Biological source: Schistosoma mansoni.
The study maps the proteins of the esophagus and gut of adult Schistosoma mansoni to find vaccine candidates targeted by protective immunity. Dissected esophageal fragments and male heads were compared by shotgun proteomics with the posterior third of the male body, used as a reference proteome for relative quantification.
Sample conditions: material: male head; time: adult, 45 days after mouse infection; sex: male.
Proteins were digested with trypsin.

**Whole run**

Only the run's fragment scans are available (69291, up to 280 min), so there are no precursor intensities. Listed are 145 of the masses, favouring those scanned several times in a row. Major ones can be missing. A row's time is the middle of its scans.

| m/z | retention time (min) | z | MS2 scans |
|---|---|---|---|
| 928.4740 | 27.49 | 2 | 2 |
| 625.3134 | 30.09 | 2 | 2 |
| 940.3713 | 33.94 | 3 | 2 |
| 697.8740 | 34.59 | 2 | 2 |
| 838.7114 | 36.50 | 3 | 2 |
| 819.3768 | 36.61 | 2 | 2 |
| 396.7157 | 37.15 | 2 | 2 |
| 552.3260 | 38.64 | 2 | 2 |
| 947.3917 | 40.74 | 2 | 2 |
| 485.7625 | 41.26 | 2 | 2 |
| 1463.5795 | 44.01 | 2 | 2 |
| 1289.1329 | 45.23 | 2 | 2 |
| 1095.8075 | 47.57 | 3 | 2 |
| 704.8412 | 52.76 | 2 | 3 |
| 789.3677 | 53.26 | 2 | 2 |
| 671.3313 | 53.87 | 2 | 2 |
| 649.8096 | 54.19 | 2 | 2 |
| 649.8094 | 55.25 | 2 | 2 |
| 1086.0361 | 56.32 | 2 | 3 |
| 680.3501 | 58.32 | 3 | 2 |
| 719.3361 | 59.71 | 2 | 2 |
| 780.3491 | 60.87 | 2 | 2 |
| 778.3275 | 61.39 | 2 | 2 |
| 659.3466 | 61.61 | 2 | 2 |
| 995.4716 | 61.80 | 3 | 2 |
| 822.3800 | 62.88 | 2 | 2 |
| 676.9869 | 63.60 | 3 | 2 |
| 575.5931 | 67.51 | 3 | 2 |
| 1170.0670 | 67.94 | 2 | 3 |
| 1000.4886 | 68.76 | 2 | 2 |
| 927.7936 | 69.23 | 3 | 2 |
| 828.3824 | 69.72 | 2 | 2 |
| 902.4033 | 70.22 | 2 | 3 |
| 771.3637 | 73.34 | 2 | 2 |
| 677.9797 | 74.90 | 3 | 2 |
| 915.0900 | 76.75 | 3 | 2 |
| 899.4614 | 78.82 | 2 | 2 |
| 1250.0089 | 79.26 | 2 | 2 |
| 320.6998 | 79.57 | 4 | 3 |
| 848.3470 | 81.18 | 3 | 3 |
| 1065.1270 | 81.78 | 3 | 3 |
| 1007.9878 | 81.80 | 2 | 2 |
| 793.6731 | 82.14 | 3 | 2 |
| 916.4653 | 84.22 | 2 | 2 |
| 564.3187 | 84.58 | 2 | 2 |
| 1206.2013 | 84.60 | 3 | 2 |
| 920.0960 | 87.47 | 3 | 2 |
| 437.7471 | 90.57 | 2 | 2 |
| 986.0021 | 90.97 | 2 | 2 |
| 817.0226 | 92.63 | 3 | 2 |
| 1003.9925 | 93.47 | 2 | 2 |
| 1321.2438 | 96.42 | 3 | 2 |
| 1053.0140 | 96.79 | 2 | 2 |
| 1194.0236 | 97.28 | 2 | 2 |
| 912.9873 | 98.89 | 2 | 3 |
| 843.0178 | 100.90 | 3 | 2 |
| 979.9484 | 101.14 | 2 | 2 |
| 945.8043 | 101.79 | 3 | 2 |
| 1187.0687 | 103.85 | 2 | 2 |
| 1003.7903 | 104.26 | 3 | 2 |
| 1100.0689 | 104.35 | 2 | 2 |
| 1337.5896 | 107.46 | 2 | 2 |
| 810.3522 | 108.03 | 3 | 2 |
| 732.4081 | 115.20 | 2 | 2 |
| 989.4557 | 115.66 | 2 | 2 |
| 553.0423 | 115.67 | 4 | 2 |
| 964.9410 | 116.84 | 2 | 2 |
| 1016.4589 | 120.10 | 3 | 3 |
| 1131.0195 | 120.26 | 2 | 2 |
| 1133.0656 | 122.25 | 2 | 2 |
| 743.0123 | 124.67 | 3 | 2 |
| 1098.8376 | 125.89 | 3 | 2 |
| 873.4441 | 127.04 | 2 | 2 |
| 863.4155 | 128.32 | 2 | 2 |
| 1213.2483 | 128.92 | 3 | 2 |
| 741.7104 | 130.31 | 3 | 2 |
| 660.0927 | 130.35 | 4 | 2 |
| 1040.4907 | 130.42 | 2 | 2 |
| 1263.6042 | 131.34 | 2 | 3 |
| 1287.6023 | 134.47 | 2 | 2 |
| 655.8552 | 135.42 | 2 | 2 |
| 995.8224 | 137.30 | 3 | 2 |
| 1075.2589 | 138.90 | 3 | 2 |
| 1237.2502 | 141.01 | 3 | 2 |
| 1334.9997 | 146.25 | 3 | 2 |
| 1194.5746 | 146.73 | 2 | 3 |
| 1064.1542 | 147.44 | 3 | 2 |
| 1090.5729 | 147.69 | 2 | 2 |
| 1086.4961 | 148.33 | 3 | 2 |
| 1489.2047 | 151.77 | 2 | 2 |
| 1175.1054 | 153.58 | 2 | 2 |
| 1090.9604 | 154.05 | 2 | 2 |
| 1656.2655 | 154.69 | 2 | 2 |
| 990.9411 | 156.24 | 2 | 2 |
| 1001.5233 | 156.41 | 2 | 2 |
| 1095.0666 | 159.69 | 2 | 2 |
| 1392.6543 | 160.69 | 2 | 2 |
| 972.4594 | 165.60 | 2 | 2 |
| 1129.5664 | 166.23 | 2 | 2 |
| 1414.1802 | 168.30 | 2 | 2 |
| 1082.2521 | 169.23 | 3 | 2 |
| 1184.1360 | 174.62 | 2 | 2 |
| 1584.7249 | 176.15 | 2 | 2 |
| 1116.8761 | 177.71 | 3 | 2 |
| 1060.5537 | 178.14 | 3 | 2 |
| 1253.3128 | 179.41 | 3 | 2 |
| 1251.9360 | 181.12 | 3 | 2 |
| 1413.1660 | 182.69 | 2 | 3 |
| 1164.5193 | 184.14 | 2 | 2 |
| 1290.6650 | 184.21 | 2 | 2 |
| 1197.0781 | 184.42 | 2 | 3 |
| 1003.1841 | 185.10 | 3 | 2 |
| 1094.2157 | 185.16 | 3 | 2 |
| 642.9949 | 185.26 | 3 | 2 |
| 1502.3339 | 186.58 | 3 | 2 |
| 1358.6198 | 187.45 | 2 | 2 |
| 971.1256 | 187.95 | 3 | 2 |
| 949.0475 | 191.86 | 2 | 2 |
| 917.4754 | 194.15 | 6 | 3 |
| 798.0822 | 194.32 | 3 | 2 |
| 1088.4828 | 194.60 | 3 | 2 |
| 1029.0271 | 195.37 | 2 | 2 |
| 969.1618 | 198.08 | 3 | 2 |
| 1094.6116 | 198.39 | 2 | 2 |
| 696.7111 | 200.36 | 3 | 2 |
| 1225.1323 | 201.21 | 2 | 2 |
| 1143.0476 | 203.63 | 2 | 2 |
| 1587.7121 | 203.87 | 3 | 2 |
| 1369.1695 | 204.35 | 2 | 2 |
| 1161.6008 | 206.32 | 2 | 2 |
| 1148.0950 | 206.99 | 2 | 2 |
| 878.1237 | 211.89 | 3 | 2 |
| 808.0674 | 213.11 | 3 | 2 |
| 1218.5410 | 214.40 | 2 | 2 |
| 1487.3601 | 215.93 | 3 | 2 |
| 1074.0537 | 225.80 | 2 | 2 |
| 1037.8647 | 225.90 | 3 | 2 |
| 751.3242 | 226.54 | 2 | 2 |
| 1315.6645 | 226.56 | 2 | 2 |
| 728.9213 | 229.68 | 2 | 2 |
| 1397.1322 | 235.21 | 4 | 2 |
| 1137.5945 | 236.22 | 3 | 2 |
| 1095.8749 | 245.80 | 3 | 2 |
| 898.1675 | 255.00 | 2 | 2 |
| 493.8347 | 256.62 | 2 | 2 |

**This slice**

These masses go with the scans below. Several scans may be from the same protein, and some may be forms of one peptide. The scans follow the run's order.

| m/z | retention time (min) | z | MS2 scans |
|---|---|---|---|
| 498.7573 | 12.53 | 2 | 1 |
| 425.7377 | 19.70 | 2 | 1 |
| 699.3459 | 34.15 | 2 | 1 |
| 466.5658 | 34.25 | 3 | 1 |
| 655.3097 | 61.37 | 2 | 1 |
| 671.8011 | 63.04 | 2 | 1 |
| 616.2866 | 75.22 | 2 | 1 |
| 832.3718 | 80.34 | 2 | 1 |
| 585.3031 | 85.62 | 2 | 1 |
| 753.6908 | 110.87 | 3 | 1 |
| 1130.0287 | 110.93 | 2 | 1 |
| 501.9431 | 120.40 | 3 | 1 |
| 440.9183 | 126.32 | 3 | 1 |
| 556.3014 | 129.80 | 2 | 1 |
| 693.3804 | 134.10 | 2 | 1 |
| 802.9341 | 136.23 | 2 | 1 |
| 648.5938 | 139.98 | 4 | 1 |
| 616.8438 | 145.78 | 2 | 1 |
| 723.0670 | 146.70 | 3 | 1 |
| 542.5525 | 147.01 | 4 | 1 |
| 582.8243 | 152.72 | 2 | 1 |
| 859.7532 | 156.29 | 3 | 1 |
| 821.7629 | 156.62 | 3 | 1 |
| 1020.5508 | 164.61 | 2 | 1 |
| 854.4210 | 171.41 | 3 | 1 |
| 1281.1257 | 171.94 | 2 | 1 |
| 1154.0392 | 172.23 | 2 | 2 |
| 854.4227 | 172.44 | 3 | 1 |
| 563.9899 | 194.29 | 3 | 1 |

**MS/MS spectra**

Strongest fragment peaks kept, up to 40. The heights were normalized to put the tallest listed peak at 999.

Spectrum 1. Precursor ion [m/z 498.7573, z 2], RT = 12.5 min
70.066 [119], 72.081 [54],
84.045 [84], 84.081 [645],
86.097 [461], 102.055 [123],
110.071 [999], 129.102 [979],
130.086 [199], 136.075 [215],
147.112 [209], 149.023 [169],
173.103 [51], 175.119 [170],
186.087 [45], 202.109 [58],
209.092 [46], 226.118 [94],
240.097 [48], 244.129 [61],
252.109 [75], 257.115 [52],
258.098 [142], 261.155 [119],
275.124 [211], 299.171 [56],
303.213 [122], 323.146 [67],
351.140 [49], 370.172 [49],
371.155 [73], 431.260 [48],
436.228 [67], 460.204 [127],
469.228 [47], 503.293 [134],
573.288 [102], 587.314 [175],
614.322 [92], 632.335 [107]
Fragment annotation:
147.112,y1 +K
261.155,y2 +N
275.124,b2 +HH
460.204,b4 +NA
573.288,b5 +I
129.102,y1-H2O
130.086,y1-NH3
244.129,y2-NH3
257.115,b2-H2O
371.155,b3-H2O
186.087,int NA
252.109,int HN
299.171,int NAI
323.146,int HNA
436.228,int HNAI
84.081,immonium K-NH3
86.097,immonium L/I
110.071,immonium H
136.075,immonium Y
Possible sequences:
#1 HHNAIYNK, 90%
Source protein: Hepatopoietin-A (A0A3Q0KP79)

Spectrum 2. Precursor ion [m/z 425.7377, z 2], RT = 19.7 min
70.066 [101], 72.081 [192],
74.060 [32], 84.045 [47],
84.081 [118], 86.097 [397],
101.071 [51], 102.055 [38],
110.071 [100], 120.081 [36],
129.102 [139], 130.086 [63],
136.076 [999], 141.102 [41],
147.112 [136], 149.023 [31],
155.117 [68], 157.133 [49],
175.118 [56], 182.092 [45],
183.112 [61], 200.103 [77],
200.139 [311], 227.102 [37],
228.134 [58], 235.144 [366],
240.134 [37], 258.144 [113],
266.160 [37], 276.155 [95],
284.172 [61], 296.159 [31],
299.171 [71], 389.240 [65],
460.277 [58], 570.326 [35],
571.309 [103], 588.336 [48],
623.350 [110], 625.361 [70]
Fragment annotation:
147.112,y1 +K
276.155,y2 +E
389.240,y3 +I
460.277,y4 +A
588.336,y5 +Q
129.102,y1-H2O
130.086,y1-NH3
258.144,y2-H2O
570.326,y5-H2O
571.309,y5-NH3
235.144,a2
200.103,int QA
200.139,int VQ-CO
228.134,int VQ
299.171,int VQA
72.081,immonium V
84.045,immonium E-H2O
84.081,immonium K-NH3
86.097,immonium L/I
101.071,immonium Q
102.055,immonium E
136.076,immonium Y
Possible sequences:
#1 YVQAIEK, 99%
Source protein: Proteasome subunit alpha type (G4LZ69)

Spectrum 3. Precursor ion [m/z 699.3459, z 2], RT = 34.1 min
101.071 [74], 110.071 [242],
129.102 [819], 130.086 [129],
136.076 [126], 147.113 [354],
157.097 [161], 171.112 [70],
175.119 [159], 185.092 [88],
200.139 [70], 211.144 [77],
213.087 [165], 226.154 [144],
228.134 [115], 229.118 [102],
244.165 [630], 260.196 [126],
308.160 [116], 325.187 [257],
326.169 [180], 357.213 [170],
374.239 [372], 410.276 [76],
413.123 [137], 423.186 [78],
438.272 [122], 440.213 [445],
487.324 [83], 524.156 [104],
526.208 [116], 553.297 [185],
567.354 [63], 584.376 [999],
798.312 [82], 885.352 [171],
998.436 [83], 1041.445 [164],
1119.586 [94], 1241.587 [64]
Fragment annotation:
147.113,y1 +K
244.165,y2 +P
1241.587,y11
157.097,b2 +GV
1041.445,b10
130.086,y1-NH3
226.154,y2-H2O
440.213,y7-H2O++
129.102,a2
326.169,int DIP
413.123,int HC[Carbamidomethyl]D
526.208,int HC[Carbamidomethyl]DI
101.071,immonium Q
110.071,immonium H
Possible sequences:
#1 GVSSGIQHC[Carbamidomethyl]DIPK, 90%
Source protein: Hepatopoietin-A (A0A3Q0KP79)

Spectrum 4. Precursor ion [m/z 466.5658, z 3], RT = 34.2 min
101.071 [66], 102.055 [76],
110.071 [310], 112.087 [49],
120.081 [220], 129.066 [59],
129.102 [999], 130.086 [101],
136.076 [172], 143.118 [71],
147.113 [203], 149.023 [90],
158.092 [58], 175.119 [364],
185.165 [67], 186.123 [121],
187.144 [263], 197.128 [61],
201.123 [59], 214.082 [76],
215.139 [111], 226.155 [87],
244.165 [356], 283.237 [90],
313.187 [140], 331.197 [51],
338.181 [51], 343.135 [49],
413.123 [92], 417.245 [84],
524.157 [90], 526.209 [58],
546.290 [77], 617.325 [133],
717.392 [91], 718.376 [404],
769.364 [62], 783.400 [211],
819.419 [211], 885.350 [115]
Fragment annotation:
147.113,y1 +K
244.165,y2 +P
769.364,y6
130.086,y1-NH3
226.155,y2-H2O
129.102,a2
413.123,int HC[Carbamidomethyl]D
526.209,int HC[Carbamidomethyl]DI
101.071,immonium Q
110.071,immonium H
Possible sequences:
#1 GVSSGIQHC[Carbamidomethyl]DIPK, 90%
Source protein: Hepatopoietin-A (A0A3Q0KP79)
Likely interfering peptide: ITTAELER (2+, m/z 466.76): y1 175.119, b2 215.139, y3 417.245, y4 546.290, y5 617.325, y6 718.376, y7 819.419

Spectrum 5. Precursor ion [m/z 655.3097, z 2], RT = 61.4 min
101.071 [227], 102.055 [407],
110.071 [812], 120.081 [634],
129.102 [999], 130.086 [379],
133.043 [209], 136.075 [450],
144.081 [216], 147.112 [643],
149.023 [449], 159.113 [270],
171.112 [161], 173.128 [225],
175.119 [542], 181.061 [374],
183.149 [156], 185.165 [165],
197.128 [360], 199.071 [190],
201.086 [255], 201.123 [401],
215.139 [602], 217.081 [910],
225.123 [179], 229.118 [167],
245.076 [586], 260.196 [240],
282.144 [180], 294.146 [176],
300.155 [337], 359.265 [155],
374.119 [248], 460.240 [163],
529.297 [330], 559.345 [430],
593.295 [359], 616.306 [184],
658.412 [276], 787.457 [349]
Fragment annotation: none
Possible sequences: unidentified

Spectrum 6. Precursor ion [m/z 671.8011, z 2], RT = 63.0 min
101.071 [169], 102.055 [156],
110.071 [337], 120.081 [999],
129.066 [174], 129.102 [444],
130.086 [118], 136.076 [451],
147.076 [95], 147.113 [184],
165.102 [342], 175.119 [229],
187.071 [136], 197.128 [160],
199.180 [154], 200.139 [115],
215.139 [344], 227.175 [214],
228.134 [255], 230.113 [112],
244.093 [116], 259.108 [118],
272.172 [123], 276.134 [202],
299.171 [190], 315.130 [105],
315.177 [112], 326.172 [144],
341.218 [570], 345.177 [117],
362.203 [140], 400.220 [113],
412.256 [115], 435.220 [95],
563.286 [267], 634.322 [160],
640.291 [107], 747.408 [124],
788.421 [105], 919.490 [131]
Fragment annotation:
147.113,y1 +K
362.203,y3 +QS
640.291,y5 +YD
276.134,b2 +FQ
129.102,y1-H2O
130.086,y1-NH3
345.177,y3-NH3
259.108,b2-NH3
101.071,immonium Q
120.081,immonium F
136.076,immonium Y
Possible sequences:
#1 FQYTYYDQSK, 90%
Source protein: Protein MEMO1 (A0A3Q0KTB5)

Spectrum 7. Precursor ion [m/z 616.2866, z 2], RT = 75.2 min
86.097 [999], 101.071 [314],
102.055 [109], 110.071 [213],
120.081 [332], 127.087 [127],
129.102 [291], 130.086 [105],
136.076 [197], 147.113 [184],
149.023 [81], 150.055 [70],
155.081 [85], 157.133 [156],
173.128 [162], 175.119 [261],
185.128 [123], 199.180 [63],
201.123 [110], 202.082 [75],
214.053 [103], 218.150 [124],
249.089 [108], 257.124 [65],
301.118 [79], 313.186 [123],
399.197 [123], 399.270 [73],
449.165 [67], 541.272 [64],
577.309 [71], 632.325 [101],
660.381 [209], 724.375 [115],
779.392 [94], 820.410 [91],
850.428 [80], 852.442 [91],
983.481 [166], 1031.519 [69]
Fragment annotation:
175.119,y1 +R
660.381,y6
820.410,y7 +C[Carbamidomethyl]
983.481,y8 +Y
249.089,b2 +TM[Oxidation]
86.097,immonium L/I
120.081,immonium F
136.076,immonium Y
Possible sequences:
#1 TM[Oxidation]YC[Carbamidomethyl]PAGFIR, 90%
Source protein: Hepatopoietin-A (A0A3Q0KP79)

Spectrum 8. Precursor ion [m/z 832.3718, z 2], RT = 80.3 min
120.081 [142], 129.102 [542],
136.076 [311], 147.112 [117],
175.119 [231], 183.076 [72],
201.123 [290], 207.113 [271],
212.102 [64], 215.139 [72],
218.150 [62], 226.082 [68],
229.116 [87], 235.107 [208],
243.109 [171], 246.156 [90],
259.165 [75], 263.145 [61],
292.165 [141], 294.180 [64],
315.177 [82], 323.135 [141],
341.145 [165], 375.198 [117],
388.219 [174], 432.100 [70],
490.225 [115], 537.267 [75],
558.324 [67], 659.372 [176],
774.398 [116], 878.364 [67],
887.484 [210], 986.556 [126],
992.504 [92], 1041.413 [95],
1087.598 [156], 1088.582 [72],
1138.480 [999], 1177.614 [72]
Fragment annotation:
175.119,y1 +R
246.156,y2 +A
375.198,y3 +E
490.225,y4 +D
878.364,y7 +WSD
1138.480,y9 +PY
235.107,b2 +SF
207.113,a2
292.165,int YK
120.081,immonium F
136.076,immonium Y
Possible sequences:
#1 SFYKPYWSDDEAR, 99%
Source protein: Hepatopoietin-A (A0A3Q0KP79)

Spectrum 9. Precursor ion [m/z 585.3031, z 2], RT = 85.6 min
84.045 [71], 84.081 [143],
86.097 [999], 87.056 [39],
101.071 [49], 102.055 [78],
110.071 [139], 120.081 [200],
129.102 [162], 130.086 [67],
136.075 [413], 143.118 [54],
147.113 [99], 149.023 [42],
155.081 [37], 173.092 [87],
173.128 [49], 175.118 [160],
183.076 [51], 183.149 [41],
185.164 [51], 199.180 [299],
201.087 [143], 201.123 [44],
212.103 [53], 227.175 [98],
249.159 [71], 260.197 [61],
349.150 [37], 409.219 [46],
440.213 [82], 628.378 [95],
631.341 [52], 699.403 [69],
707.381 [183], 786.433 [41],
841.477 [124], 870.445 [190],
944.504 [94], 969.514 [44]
Fragment annotation:
175.118,y1 +R
409.219,y3 +FS
707.381,y6 +GQI
870.445,y7 +Y
969.514,y8 +V
201.087,b2 +EA
183.076,b2-H2O
102.055,a1
173.092,a2
349.150,int YGQ
84.045,immonium E-H2O
86.097,immonium L/I
101.071,immonium Q
120.081,immonium F
136.075,immonium Y
Possible sequences:
#1 EAVYGQIFSR, 99%
Source protein: Protein MEMO1 (A0A3Q0KTB5)

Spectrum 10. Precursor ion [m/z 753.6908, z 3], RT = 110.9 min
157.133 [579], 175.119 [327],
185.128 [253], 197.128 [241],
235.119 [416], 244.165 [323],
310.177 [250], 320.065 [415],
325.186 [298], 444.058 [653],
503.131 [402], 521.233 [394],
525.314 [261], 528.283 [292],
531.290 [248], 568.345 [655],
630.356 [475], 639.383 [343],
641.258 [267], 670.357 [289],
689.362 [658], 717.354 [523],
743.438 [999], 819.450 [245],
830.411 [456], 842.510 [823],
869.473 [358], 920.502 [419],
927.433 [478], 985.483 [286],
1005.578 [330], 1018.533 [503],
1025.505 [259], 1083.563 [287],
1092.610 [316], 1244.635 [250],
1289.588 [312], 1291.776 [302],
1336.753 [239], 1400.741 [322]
Fragment annotation:
310.177,y2 +YK
528.283,y4 +FA
670.357,y6 +AA
927.433,y8 +PC[Carbamidomethyl]
185.128,b2 +AI
1025.505,b10
157.133,a2
Possible sequences:
#1 AIISPHAGYDYSGPC[Carbamidomethyl]AAFAYK, 90%
Source protein: Protein MEMO1 (A0A3Q0KTB5)

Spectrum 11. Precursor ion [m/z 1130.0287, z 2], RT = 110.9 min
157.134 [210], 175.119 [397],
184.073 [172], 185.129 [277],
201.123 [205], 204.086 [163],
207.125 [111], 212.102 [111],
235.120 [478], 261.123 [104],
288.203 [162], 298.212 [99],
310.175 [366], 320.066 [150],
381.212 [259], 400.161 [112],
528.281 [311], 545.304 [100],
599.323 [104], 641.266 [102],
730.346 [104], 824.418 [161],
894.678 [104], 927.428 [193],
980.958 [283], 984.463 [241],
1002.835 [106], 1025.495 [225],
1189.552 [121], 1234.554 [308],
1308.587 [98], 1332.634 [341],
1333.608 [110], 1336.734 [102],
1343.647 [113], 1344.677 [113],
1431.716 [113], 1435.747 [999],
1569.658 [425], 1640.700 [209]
Same neutral mass as scan 10, at another charge and at about the same time. The peaks in common include that scan's b2, b10, y2, y4 and y8.
Fragment annotation:
310.175,y2 +YK
381.212,y3 +A
528.281,y4 +F
599.323,y5 +A
927.428,y8 +PC[Carbamidomethyl]A
984.463,y9 +G
1234.554,y11 +YS
1569.658,y14 +GYD
1640.700,y15 +A
185.129,b2 +AI
298.212,b3 +I
1025.495,b10
1332.634,b13 +YSG
157.134,a2
201.123,int IS
207.125,int PH-CO
235.120,int PH
400.161,int PC[Carbamidomethyl]AA
641.266,int PHAGYD
Possible sequences:
#1 AIISPHAGYDYSGPC[Carbamidomethyl]AAFAYK, 99%
Source protein: Protein MEMO1 (A0A3Q0KTB5)

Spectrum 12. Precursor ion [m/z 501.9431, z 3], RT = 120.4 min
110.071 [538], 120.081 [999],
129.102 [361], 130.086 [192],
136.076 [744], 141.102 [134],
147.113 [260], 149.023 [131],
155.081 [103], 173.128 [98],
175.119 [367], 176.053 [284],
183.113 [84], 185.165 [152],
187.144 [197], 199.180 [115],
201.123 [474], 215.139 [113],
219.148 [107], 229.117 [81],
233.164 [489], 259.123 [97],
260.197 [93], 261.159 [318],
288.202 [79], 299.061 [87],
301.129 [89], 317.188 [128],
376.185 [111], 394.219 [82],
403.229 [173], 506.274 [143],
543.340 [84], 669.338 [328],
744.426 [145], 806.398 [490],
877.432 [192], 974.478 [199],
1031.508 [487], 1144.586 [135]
Fragment annotation:
175.119,y1 +R
288.202,y2 +L
506.274,y4 +MS
669.338,y5 +Y
806.398,y6 +H
877.432,y7 +A
974.478,y8 +P
1031.508,y9 +G
1144.586,y10 +L
261.159,b2 +IF
233.164,a2
155.081,int GP
173.128,int SL-CO
183.113,int SL-H2O
201.123,int SL
301.129,int HY
110.071,immonium H
120.081,immonium F
136.076,immonium Y
Possible sequences:
#1 IFVLGPAHYMSLR, 99%
Source protein: Protein MEMO1 (A0A3Q0KTB5)

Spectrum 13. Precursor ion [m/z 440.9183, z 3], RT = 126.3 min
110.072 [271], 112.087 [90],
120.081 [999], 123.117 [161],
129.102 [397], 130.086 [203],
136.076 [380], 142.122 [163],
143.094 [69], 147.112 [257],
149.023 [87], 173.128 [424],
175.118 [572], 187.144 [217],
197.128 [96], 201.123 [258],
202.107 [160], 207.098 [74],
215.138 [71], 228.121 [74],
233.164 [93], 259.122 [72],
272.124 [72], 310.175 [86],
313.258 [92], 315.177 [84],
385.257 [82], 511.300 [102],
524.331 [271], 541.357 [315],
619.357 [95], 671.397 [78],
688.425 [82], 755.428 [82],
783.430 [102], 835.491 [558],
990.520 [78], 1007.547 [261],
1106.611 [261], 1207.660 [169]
Fragment annotation:
175.118,y1 +R
541.357,y4 +PLR
688.425,y5 +F
835.491,y6 +F
1007.547,y8 +GD
1106.611,y9 +V
1207.660,y10 +T
215.138,b2 +IT
990.520,b9
524.331,y4-NH3
671.397,y5-NH3
197.128,b2-H2O
187.144,a2
173.128,int TV-CO
201.123,int TV
272.124,int VGD
112.087,immonium R-NH3
120.081,immonium F
Possible sequences:
#1 ITVGDFFPLRR, 99%
Source protein: Hepatopoietin-A (A0A3Q0KP79)

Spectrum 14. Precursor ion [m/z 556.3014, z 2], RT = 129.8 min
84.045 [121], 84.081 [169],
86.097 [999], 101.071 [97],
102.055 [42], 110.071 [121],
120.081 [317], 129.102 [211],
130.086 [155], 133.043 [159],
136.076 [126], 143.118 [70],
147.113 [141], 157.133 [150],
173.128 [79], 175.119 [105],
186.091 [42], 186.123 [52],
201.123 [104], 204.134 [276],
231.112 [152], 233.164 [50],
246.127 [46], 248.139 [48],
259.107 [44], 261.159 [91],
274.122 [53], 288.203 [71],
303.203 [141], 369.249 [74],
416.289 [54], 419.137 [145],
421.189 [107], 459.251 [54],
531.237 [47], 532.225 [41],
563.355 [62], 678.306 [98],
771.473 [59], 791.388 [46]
Fragment annotation:
147.113,y1 +K
204.134,y2 +G
303.203,y3 +V
416.289,y4 +L
563.355,y5 +F
129.102,y1-H2O
130.086,y1-NH3
186.123,y2-H2O
259.107,b2-NH3
419.137,b3-NH3
531.237,b4-H2O
532.225,b4-NH3
678.306,b5-H2O
791.388,b6-H2O
101.071,a1
248.139,a2
233.164,int LF-CO
246.127,int C[Carbamidomethyl]L-CO
261.159,int LF
274.122,int C[Carbamidomethyl]L
421.189,int FC[Carbamidomethyl]L
84.045,immonium Q-NH3
84.081,immonium K-NH3
86.097,immonium L/I
120.081,immonium F
133.043,immonium C(cam)
Possible sequences:
#1 QFC[Carbamidomethyl]LFLVGK, 99%
Source protein: Hepatopoietin-A (A0A3Q0KP79)

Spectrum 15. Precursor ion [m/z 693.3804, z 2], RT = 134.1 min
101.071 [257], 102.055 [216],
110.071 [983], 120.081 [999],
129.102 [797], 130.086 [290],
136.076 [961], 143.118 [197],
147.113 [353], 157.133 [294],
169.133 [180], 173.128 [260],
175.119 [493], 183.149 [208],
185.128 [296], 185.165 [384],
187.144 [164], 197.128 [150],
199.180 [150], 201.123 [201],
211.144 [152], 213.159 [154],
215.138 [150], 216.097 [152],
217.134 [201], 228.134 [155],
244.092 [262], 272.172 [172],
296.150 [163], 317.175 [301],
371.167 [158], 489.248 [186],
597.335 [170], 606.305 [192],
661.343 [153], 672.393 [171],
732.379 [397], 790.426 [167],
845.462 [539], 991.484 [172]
Fragment annotation:
175.119,y1 +R
272.172,y2 +P
661.343,y5 +NFQ
732.379,y6 +A
845.462,y7 +L
185.128,b2 +AL
157.133,a2
101.071,immonium Q
102.055,immonium E
120.081,immonium F
Possible sequences:
#1 ALNEILANFQPR, 99%
Source protein: Putative zinc finger protein (G4VMH7)

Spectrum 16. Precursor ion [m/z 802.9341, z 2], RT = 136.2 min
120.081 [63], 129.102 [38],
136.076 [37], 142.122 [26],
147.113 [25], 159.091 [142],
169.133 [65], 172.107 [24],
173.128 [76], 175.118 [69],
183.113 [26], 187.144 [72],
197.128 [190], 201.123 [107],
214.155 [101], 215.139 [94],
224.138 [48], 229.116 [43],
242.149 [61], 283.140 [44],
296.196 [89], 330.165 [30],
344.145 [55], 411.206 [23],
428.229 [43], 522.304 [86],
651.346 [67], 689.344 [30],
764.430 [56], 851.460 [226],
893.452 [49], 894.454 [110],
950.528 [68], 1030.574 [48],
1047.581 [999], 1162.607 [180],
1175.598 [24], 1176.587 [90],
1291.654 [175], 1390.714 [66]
Fragment annotation:
175.118,y1 +R
522.304,y4 +YIA
651.346,y5 +E
764.430,y6 +L
851.460,y7 +S
950.528,y8 +V
1047.581,y9 +P
1162.607,y10 +D
1291.654,y11 +E
1390.714,y12 +V
215.139,b2 +LT
197.128,b2-H2O
296.196,b3-H2O
187.144,a2
173.128,int TV-CO
183.113,int TV-H2O
201.123,int TV
229.116,int VE
330.165,int TVE
344.145,int VED
689.344,int PVSLEY
136.076,immonium Y
Possible sequences:
#1 LTVEDPVSLEYIAR, 99%
Source protein: Proteasome subunit alpha type (G4LZ69)

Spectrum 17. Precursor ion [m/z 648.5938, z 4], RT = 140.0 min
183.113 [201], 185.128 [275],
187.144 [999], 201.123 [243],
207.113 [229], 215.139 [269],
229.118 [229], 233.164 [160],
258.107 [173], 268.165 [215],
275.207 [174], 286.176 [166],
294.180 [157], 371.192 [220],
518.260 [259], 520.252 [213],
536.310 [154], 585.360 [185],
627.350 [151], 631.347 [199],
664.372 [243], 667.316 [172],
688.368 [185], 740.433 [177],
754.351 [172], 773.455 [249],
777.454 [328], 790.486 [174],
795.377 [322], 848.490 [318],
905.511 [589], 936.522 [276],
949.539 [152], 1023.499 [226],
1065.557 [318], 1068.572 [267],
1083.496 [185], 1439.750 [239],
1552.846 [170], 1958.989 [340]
Fragment annotation:
275.207,y2 +KK
773.455,y7
936.522,y8 +Y
1065.557,y9 +E
1439.750,y12 +FQV
1552.846,y13 +L
1958.989,y17
1023.499,y18++ +S
185.128,b2 +AI
286.176,b3 +T
268.165,b3-H2O
520.252,int PDGHL
667.316,int PDGHLF
Possible sequences:
#1 AITIFSPDGHLFQVEYAQEAVKK, 90%
Source protein: Proteasome subunit alpha type (G4LZ69)

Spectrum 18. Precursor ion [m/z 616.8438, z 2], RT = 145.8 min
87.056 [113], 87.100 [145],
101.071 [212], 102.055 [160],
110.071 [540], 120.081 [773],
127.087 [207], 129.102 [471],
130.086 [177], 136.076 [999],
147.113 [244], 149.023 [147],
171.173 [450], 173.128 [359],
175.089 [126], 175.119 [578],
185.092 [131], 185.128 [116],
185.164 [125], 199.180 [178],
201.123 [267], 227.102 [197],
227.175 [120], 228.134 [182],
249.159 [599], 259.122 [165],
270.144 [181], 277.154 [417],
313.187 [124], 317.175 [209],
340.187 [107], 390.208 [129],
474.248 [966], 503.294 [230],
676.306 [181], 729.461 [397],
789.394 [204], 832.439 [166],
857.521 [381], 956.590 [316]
Fragment annotation:
147.113,y1 +K
832.439,y7
129.102,y1-H2O
130.086,y1-NH3
270.144,b3-H2O
101.071,immonium Q
102.055,immonium E
Possible sequences:
#1 SSLLDQLESLK, 60%
Source protein: Protein CASP (A0A3Q0KFQ7), if the peptide is right
Likely interfering peptide: YLVQLILSGAR (2+, m/z 616.87): y1 175.119, b2 277.154, y4 390.208, y5 503.294, y7 729.461, y8 857.521, y9 956.590

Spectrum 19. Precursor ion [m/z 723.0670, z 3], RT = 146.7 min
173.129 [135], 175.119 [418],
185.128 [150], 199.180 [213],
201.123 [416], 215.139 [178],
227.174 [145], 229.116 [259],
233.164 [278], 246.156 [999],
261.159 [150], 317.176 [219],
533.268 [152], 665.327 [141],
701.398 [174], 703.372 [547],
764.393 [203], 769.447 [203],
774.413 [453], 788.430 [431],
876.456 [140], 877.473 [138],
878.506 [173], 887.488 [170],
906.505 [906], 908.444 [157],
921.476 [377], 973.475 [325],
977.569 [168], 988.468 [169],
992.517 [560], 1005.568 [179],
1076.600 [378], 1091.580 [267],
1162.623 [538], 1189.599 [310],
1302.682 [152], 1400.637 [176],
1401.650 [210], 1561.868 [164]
Fragment annotation:
175.119,y1 +R
246.156,y2 +A
533.268,y5 +TAD
703.372,y7 +GL
774.413,y8 +A
921.476,y9 +F
992.517,y10 +A
1091.580,y11 +V
1162.623,y12 +A
769.447,b7
906.505,b8 +H
1005.568,b9 +V
1076.600,b10 +A
878.506,a8
185.128,int IA
199.180,int LL-CO
201.123,int LD-CO
215.139,int LT
227.174,int LL
229.116,int LD
Possible sequences:
#1 KIALLDDHVAVAFAGLTADAR, 99%
Source protein: Proteasome subunit alpha type (G4LZ69)

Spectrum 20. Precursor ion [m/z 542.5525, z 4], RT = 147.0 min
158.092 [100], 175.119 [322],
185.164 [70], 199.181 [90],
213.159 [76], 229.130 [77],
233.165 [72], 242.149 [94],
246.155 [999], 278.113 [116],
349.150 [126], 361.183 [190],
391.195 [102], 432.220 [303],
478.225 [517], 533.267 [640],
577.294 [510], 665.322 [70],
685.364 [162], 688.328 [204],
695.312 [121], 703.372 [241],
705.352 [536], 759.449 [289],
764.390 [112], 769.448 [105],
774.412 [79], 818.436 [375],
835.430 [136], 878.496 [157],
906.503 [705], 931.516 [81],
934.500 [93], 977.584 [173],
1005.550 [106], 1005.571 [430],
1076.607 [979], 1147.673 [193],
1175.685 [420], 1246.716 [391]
Same neutral mass as scan 19, in a different charge state and at about the same time. Shared peaks include that scan's b8, b9, b10, y1, y2, y5, y7 and y8.
Fragment annotation:
175.119,y1 +R
246.155,y2 +A
361.183,y3 +D
432.220,y4 +A
533.267,y5 +T
703.372,y7 +GL
774.412,y8 +A
769.448,b7
906.503,b8 +H
1005.571,b9 +V
1076.607,b10 +A
1175.685,b11 +V
1246.716,b12 +A
158.092,y1-NH3
229.130,y2-NH3
685.364,y7-H2O
242.149,int AVA
Possible sequences:
#1 KIALLDDHVAVAFAGLTADAR, 99%
Source protein: Proteasome subunit alpha type (G4LZ69)
Likely interfering peptide: YNAAQFLLQVSSER (3+, m/z 542.61): b2 278.113, b3 349.150, y3 391.195, y4 478.225, y5 577.294, b6 695.312, y6 705.352, y7 818.436, y8 931.516

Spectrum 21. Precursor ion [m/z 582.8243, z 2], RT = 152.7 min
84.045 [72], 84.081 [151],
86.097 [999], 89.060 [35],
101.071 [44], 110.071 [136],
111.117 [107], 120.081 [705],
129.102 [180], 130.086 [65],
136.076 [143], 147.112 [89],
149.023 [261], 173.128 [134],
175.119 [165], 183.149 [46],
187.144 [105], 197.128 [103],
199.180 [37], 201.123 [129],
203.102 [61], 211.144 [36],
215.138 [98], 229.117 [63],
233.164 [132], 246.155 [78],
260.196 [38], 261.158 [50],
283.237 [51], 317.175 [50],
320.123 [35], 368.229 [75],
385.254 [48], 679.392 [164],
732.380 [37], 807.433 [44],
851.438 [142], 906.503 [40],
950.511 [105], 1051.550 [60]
Relative to scan 13, the neutral mass is about 156.10 Da lighter. The peaks in common include that scan's b2 and y1. Moved by the same mass: that scan's y4 to 385.254 (y3 here), y6 to 679.392 (y5 here), y8 to 851.438 (y7 here), y9 to 950.511 (y8 here), y10 to 1051.550 (y9 here).
Fragment annotation:
175.119,y1 +R
385.254,y3 +PL
679.392,y5 +FF
851.438,y7 +GD
950.511,y8 +V
1051.550,y9 +T
215.138,b2 +IT
368.229,y3-NH3
197.128,b2-H2O
187.144,a2
173.128,int TV-CO
183.149,int PL-CO
201.123,int TV
211.144,int PL
320.123,int GDF
86.097,immonium L/I
120.081,immonium F
Possible sequences:
#1 ITVGDFFPLR, 99%
Source protein: Hepatopoietin-A (A0A3Q0KP79)

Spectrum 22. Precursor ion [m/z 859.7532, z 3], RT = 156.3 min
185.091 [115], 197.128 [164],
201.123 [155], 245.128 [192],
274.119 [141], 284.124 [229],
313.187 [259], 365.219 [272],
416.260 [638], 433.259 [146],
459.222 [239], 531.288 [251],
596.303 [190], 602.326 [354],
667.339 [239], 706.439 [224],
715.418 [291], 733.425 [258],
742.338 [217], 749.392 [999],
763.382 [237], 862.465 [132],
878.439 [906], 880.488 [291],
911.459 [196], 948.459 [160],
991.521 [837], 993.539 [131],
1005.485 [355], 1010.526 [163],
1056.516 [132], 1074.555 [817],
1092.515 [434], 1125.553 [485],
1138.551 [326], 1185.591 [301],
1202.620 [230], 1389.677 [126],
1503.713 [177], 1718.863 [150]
Fragment annotation:
416.260,y3 +IQR
531.288,y4 +D
602.326,y5 +A
749.392,y6 +F
878.439,y7 +E
991.521,y8 +L
1138.551,y9 +M[Oxidation]
667.339,b7
911.459,b9 +PF
1010.526,b10 +V
1125.553,b11 +D
1074.555,y9-CH4SO
1202.620,y10-CH4SO
1503.713,y12-CH4SO
185.091,int PS
245.128,int PF
284.124,int PGE
313.187,int PSK
459.222,int PFVD
596.303,int PSKPGE
Possible sequences:
#1 APSKPGEPFVDWQM[Oxidation]LEFADIQR, 99%
Source protein: Proteasome subunit alpha type (G4LZ69)

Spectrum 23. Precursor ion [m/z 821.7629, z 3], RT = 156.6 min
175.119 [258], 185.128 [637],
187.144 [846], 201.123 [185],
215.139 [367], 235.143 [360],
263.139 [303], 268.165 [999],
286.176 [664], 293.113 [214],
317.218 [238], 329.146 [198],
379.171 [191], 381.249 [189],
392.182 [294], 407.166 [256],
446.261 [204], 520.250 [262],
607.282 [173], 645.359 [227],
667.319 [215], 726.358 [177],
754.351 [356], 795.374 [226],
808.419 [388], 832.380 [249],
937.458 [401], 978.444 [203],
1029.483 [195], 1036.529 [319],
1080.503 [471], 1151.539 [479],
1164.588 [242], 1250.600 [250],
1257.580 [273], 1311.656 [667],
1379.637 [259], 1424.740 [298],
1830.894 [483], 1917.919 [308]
Relative to scan 17, this peptide measures about 128.08 Da lighter. The peaks in common include scan 17's b2 and b3. Moved by the same mass: that scan's y9 to 937.458 (y8 here), y12 to 1311.656 (y11 here), y13 to 1424.740 (y12 here), y17 to 1830.894 (y16 here).
Fragment annotation:
317.218,y3 +AVK
446.261,y4 +E
645.359,y6 +AQ
808.419,y7 +Y
937.458,y8 +E
1036.529,y9 +V
1164.588,y10 +Q
1311.656,y11 +F
1424.740,y12 +L
1830.894,y16
1917.919,y17 +S
185.128,b2 +AI
286.176,b3 +T
268.165,b3-H2O
381.249,b4-H2O
187.144,int IT-CO
215.139,int IT
293.113,int EY
329.146,int AQE
392.182,int VEY
407.166,int PDGH
520.250,int PDGHL
667.319,int PDGHLF
Possible sequences:
#1 AITIFSPDGHLFQVEYAQEAVK, 90%
Source protein: Proteasome subunit alpha type (G4LZ69)

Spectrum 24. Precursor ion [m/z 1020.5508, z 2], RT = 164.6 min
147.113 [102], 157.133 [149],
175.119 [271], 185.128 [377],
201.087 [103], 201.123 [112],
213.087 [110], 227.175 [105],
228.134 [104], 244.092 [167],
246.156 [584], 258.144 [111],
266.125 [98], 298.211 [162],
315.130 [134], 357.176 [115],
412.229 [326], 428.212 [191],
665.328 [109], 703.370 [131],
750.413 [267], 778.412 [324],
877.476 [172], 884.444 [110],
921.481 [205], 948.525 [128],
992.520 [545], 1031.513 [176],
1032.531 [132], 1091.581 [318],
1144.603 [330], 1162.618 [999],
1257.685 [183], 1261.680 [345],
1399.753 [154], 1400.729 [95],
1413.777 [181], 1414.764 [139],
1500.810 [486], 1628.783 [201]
Fragment annotation:
175.119,y1 +R
246.156,y2 +A
703.370,y7
921.481,y9 +FA
992.520,y10 +A
1091.581,y11 +V
1162.618,y12 +A
1261.680,y13 +V
1628.783,y16 +DDH
185.128,b2 +IA
298.211,b3 +L
778.412,b7
877.476,b8 +V
948.525,b9 +A
1144.603,y12-H2O
157.133,a2
750.413,a7
227.175,int LL
Possible sequences:
#1 IALLDDHVAVAFAGLTADAR selected as M+1, 99%
Source protein: Proteasome subunit alpha type (G4LZ69)

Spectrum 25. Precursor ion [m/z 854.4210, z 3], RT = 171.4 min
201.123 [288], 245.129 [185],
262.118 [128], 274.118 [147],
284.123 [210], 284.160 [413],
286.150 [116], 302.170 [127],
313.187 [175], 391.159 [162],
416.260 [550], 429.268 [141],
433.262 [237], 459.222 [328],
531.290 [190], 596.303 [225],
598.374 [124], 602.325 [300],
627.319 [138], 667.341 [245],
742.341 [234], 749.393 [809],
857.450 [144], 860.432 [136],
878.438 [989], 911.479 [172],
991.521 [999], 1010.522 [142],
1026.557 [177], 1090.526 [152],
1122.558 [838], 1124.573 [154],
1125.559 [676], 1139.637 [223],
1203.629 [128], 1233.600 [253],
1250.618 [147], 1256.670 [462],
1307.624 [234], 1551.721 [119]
Compared with scan 22, this peptide measures about 16.00 Da lighter. The peaks in common include that scan's b10, b11, y3, y4, y5, y6, y7 and y8. Moved by the same mass: that scan's y9 to 1122.558.
Fragment annotation:
416.260,y3 +IQR
531.290,y4 +D
602.325,y5 +A
749.393,y6 +F
878.438,y7 +E
991.521,y8 +L
1122.558,y9 +M
1250.618,y10 +Q
1551.721,y12 +DW
667.341,b7
1010.522,b10 +PFV
1125.559,b11 +D
286.150,y2-NH3
860.432,y7-H2O
1233.600,y10-NH3
245.129,int PF
284.123,int PGE
313.187,int PSK
459.222,int PFVD
596.303,int PSKPGE
Possible sequences:
#1 APSKPGEPFVDWQMLEFADIQR, 99%
Source protein: Proteasome subunit alpha type (G4LZ69)

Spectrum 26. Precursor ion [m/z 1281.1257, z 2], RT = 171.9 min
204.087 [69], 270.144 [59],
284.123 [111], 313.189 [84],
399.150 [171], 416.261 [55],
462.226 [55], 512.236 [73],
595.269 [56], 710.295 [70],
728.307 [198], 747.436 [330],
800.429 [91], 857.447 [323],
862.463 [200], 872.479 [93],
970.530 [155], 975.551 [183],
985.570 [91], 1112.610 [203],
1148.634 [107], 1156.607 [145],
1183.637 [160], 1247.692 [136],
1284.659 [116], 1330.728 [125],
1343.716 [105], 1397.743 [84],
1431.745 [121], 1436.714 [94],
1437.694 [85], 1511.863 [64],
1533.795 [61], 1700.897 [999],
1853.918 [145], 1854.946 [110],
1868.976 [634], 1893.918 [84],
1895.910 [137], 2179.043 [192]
Fragment annotation:
416.261,y3 +IQR
1436.714,y11
Possible sequences:
#1 APSKPGEPFVDWQMLEFADIQR, 60%
Source protein: Proteasome subunit alpha type (G4LZ69), if the peptide is right
Likely interfering peptide: KGSITSVQAIYVPADDLTDPAPATTFAHLDATTVLSR (3+, m/z 1281.66): y7 747.436, y8 862.463, b9 872.479, y9 975.551, b10 985.570, y10 1112.610, b11 1148.634, y11 1183.637, b12 1247.692, y16 1700.897, y18 1868.976

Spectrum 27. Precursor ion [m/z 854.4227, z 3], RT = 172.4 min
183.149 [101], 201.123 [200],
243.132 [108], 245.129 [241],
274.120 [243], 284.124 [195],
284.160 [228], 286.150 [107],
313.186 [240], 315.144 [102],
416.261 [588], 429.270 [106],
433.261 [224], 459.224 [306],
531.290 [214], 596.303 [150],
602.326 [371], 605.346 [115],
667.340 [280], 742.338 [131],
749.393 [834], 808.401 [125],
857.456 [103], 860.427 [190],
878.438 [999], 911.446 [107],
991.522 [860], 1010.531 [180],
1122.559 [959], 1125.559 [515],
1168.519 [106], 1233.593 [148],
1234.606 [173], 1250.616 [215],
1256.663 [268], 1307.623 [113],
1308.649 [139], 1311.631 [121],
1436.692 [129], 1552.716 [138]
Same precursor as scan 25. The peaks in common include that scan's y3, y4, y5, y6, y7, y8, y9 and y10.
Fragment annotation:
416.261,y3 +IQR
531.290,y4 +D
602.326,y5 +A
749.393,y6 +F
878.438,y7 +E
991.522,y8 +L
1122.559,y9 +M
1250.616,y10 +Q
1436.692,y11 +W
667.340,b7
1010.531,b10 +PFV
1125.559,b11 +D
1311.631,b12 +W
286.150,y2-NH3
860.427,y7-H2O
1233.593,y10-NH3
1552.716,b14-H2O
243.132,int LE
245.129,int PF
284.124,int PGE
313.186,int PSK
315.144,int WQ
459.224,int PFVD
596.303,int PSKPGE
1234.606,y10-NH3 M+1
Possible sequences:
#1 APSKPGEPFVDWQMLEFADIQR, 99%
Source protein: Proteasome subunit alpha type (G4LZ69)

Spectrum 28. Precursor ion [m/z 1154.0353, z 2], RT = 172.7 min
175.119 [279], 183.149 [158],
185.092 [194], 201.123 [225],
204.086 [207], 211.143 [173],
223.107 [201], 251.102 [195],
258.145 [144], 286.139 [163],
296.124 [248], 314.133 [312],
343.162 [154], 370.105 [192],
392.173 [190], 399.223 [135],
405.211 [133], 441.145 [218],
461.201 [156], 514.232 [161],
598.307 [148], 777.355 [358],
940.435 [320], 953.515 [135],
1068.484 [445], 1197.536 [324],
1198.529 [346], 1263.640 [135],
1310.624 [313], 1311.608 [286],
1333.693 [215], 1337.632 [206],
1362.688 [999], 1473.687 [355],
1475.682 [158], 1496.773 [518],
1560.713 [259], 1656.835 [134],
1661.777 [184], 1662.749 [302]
Fragment annotation:
175.119,y1 +R
392.173,y3 +C[Carbamidomethyl]G
940.435,y8
1068.484,y9 +Q
1197.536,y10 +E
1310.624,y11 +L
1473.687,y12 +Y
1560.713,y13 +S
1661.777,y14 +T
296.124,int PSE-H2O
314.133,int PSE
1198.529,y10 M+1
Possible sequences:
#1 LAPSEFTSYLEQYGNTIC[Carbamidomethyl]GR selected as M+1, 99%
Source protein: Protein MEMO1 (A0A3Q0KTB5)

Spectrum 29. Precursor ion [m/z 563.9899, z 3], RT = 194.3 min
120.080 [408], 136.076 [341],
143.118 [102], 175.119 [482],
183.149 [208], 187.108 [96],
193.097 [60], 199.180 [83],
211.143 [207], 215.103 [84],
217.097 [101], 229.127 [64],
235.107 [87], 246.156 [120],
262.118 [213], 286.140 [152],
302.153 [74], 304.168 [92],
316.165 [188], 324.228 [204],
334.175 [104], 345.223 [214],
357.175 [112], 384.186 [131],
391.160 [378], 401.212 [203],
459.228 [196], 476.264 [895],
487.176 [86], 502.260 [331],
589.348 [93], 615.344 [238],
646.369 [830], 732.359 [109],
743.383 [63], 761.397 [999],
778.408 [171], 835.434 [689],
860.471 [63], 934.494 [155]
Fragment annotation:
175.119,y1 +R
401.212,y3 +PE
502.260,y4 +T
615.344,y5 +L
778.408,y6 +Y
835.434,y7 +G
934.494,y8 +V
235.107,b2 +FS
334.175,b3 +V
384.186,y3-NH3
217.097,b2-H2O
316.165,b3-H2O
183.149,int PI-CO
187.108,int SV
211.143,int PI
324.228,int PIL
120.080,immonium F
136.076,immonium Y
Possible sequences:
#1 FSVVPILVGYLTPER, 99%
Source protein: Protein MEMO1 (A0A3Q0KTB5)
Likely interfering peptide: FNEILDVVDGIMVAR (3+, m/z 564.30): y2 246.156, b2 262.118, y3 345.223, b3 391.160, y4 476.264, y5 589.348, y6 646.369, b6 732.359, y7 761.397

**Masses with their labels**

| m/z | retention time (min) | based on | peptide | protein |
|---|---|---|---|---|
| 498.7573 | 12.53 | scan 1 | HHNAIYNK | Hepatopoietin-A (A0A3Q0KP79) |
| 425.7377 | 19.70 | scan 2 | YVQAIEK | Proteasome subunit alpha type (G4LZ69) |
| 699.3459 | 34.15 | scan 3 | GVSSGIQHC[Carbamidomethyl]DIPK | Hepatopoietin-A (A0A3Q0KP79) |
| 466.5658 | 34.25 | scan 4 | GVSSGIQHC[Carbamidomethyl]DIPK | Hepatopoietin-A (A0A3Q0KP79) |
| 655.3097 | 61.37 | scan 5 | unknown | - |
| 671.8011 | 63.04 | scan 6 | FQYTYYDQSK | Protein MEMO1 (A0A3Q0KTB5) |
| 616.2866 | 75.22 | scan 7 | TM[Oxidation]YC[Carbamidomethyl]PAGFIR | Hepatopoietin-A (A0A3Q0KP79) |
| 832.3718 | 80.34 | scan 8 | SFYKPYWSDDEAR | Hepatopoietin-A (A0A3Q0KP79) |
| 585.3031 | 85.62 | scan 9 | EAVYGQIFSR | Protein MEMO1 (A0A3Q0KTB5) |
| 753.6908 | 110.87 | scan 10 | AIISPHAGYDYSGPC[Carbamidomethyl]AAFAYK | Protein MEMO1 (A0A3Q0KTB5) |
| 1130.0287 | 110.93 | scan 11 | AIISPHAGYDYSGPC[Carbamidomethyl]AAFAYK | Protein MEMO1 (A0A3Q0KTB5) |
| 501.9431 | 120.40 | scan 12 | IFVLGPAHYMSLR | Protein MEMO1 (A0A3Q0KTB5) |
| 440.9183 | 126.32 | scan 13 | ITVGDFFPLRR | Hepatopoietin-A (A0A3Q0KP79) |
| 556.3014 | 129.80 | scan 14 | QFC[Carbamidomethyl]LFLVGK | Hepatopoietin-A (A0A3Q0KP79) |
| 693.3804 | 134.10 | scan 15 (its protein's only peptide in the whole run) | ALNEILANFQPR | Putative zinc finger protein (G4VMH7) (rests on one peptide) |
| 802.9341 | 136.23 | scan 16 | LTVEDPVSLEYIAR | Proteasome subunit alpha type (G4LZ69) |
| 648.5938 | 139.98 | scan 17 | AITIFSPDGHLFQVEYAQEAVKK | Proteasome subunit alpha type (G4LZ69) |
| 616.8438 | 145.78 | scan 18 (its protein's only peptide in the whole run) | SSLLDQLESLK (uncertain) | Protein CASP (A0A3Q0KFQ7), if the peptide is right (rests on one peptide) |
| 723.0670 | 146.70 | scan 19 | KIALLDDHVAVAFAGLTADAR | Proteasome subunit alpha type (G4LZ69) |
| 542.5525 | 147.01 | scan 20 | KIALLDDHVAVAFAGLTADAR | Proteasome subunit alpha type (G4LZ69) |
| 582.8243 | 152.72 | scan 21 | ITVGDFFPLR | Hepatopoietin-A (A0A3Q0KP79) |
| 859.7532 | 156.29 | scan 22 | APSKPGEPFVDWQM[Oxidation]LEFADIQR | Proteasome subunit alpha type (G4LZ69) |
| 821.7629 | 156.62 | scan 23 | AITIFSPDGHLFQVEYAQEAVK | Proteasome subunit alpha type (G4LZ69) |
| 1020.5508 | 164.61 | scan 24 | IALLDDHVAVAFAGLTADAR selected as M+1 | Proteasome subunit alpha type (G4LZ69) |
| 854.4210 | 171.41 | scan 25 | APSKPGEPFVDWQMLEFADIQR | Proteasome subunit alpha type (G4LZ69) |
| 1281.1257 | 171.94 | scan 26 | APSKPGEPFVDWQMLEFADIQR (uncertain) | Proteasome subunit alpha type (G4LZ69), if the peptide is right |
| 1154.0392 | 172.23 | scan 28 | LAPSEFTSYLEQYGNTIC[Carbamidomethyl]GR selected as M+1 | Protein MEMO1 (A0A3Q0KTB5) |
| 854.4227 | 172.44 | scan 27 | APSKPGEPFVDWQMLEFADIQR | Proteasome subunit alpha type (G4LZ69) |
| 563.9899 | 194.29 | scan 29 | FSVVPILVGYLTPER | Protein MEMO1 (A0A3Q0KTB5) |

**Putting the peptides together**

- Scans 1, 3, 4, 7, 8, 13, 14 and 21: 7 peptides of Hepatopoietin-A (A0A3Q0KP79). These scans cover residues 79-91, 213-225, 278-285, 288-306 and 410-420 of its 2288 residues.
- Scans 2, 16, 17, 19, 20, 22, 23, 24, 25 and 27: 7 peptides of Proteasome subunit alpha type (G4LZ69). These scans cover residues 8-30, 63-83, 98-111 and 217-245 of its 264 residues. Scan 26 may belong here too.
- Scans 6, 9, 10, 11, 12, 28 and 29: 6 peptides of Protein MEMO1 (A0A3Q0KTB5). These scans cover residues 42-62, 72-84, 150-174, 196-205 and 226-245 of its 298 residues.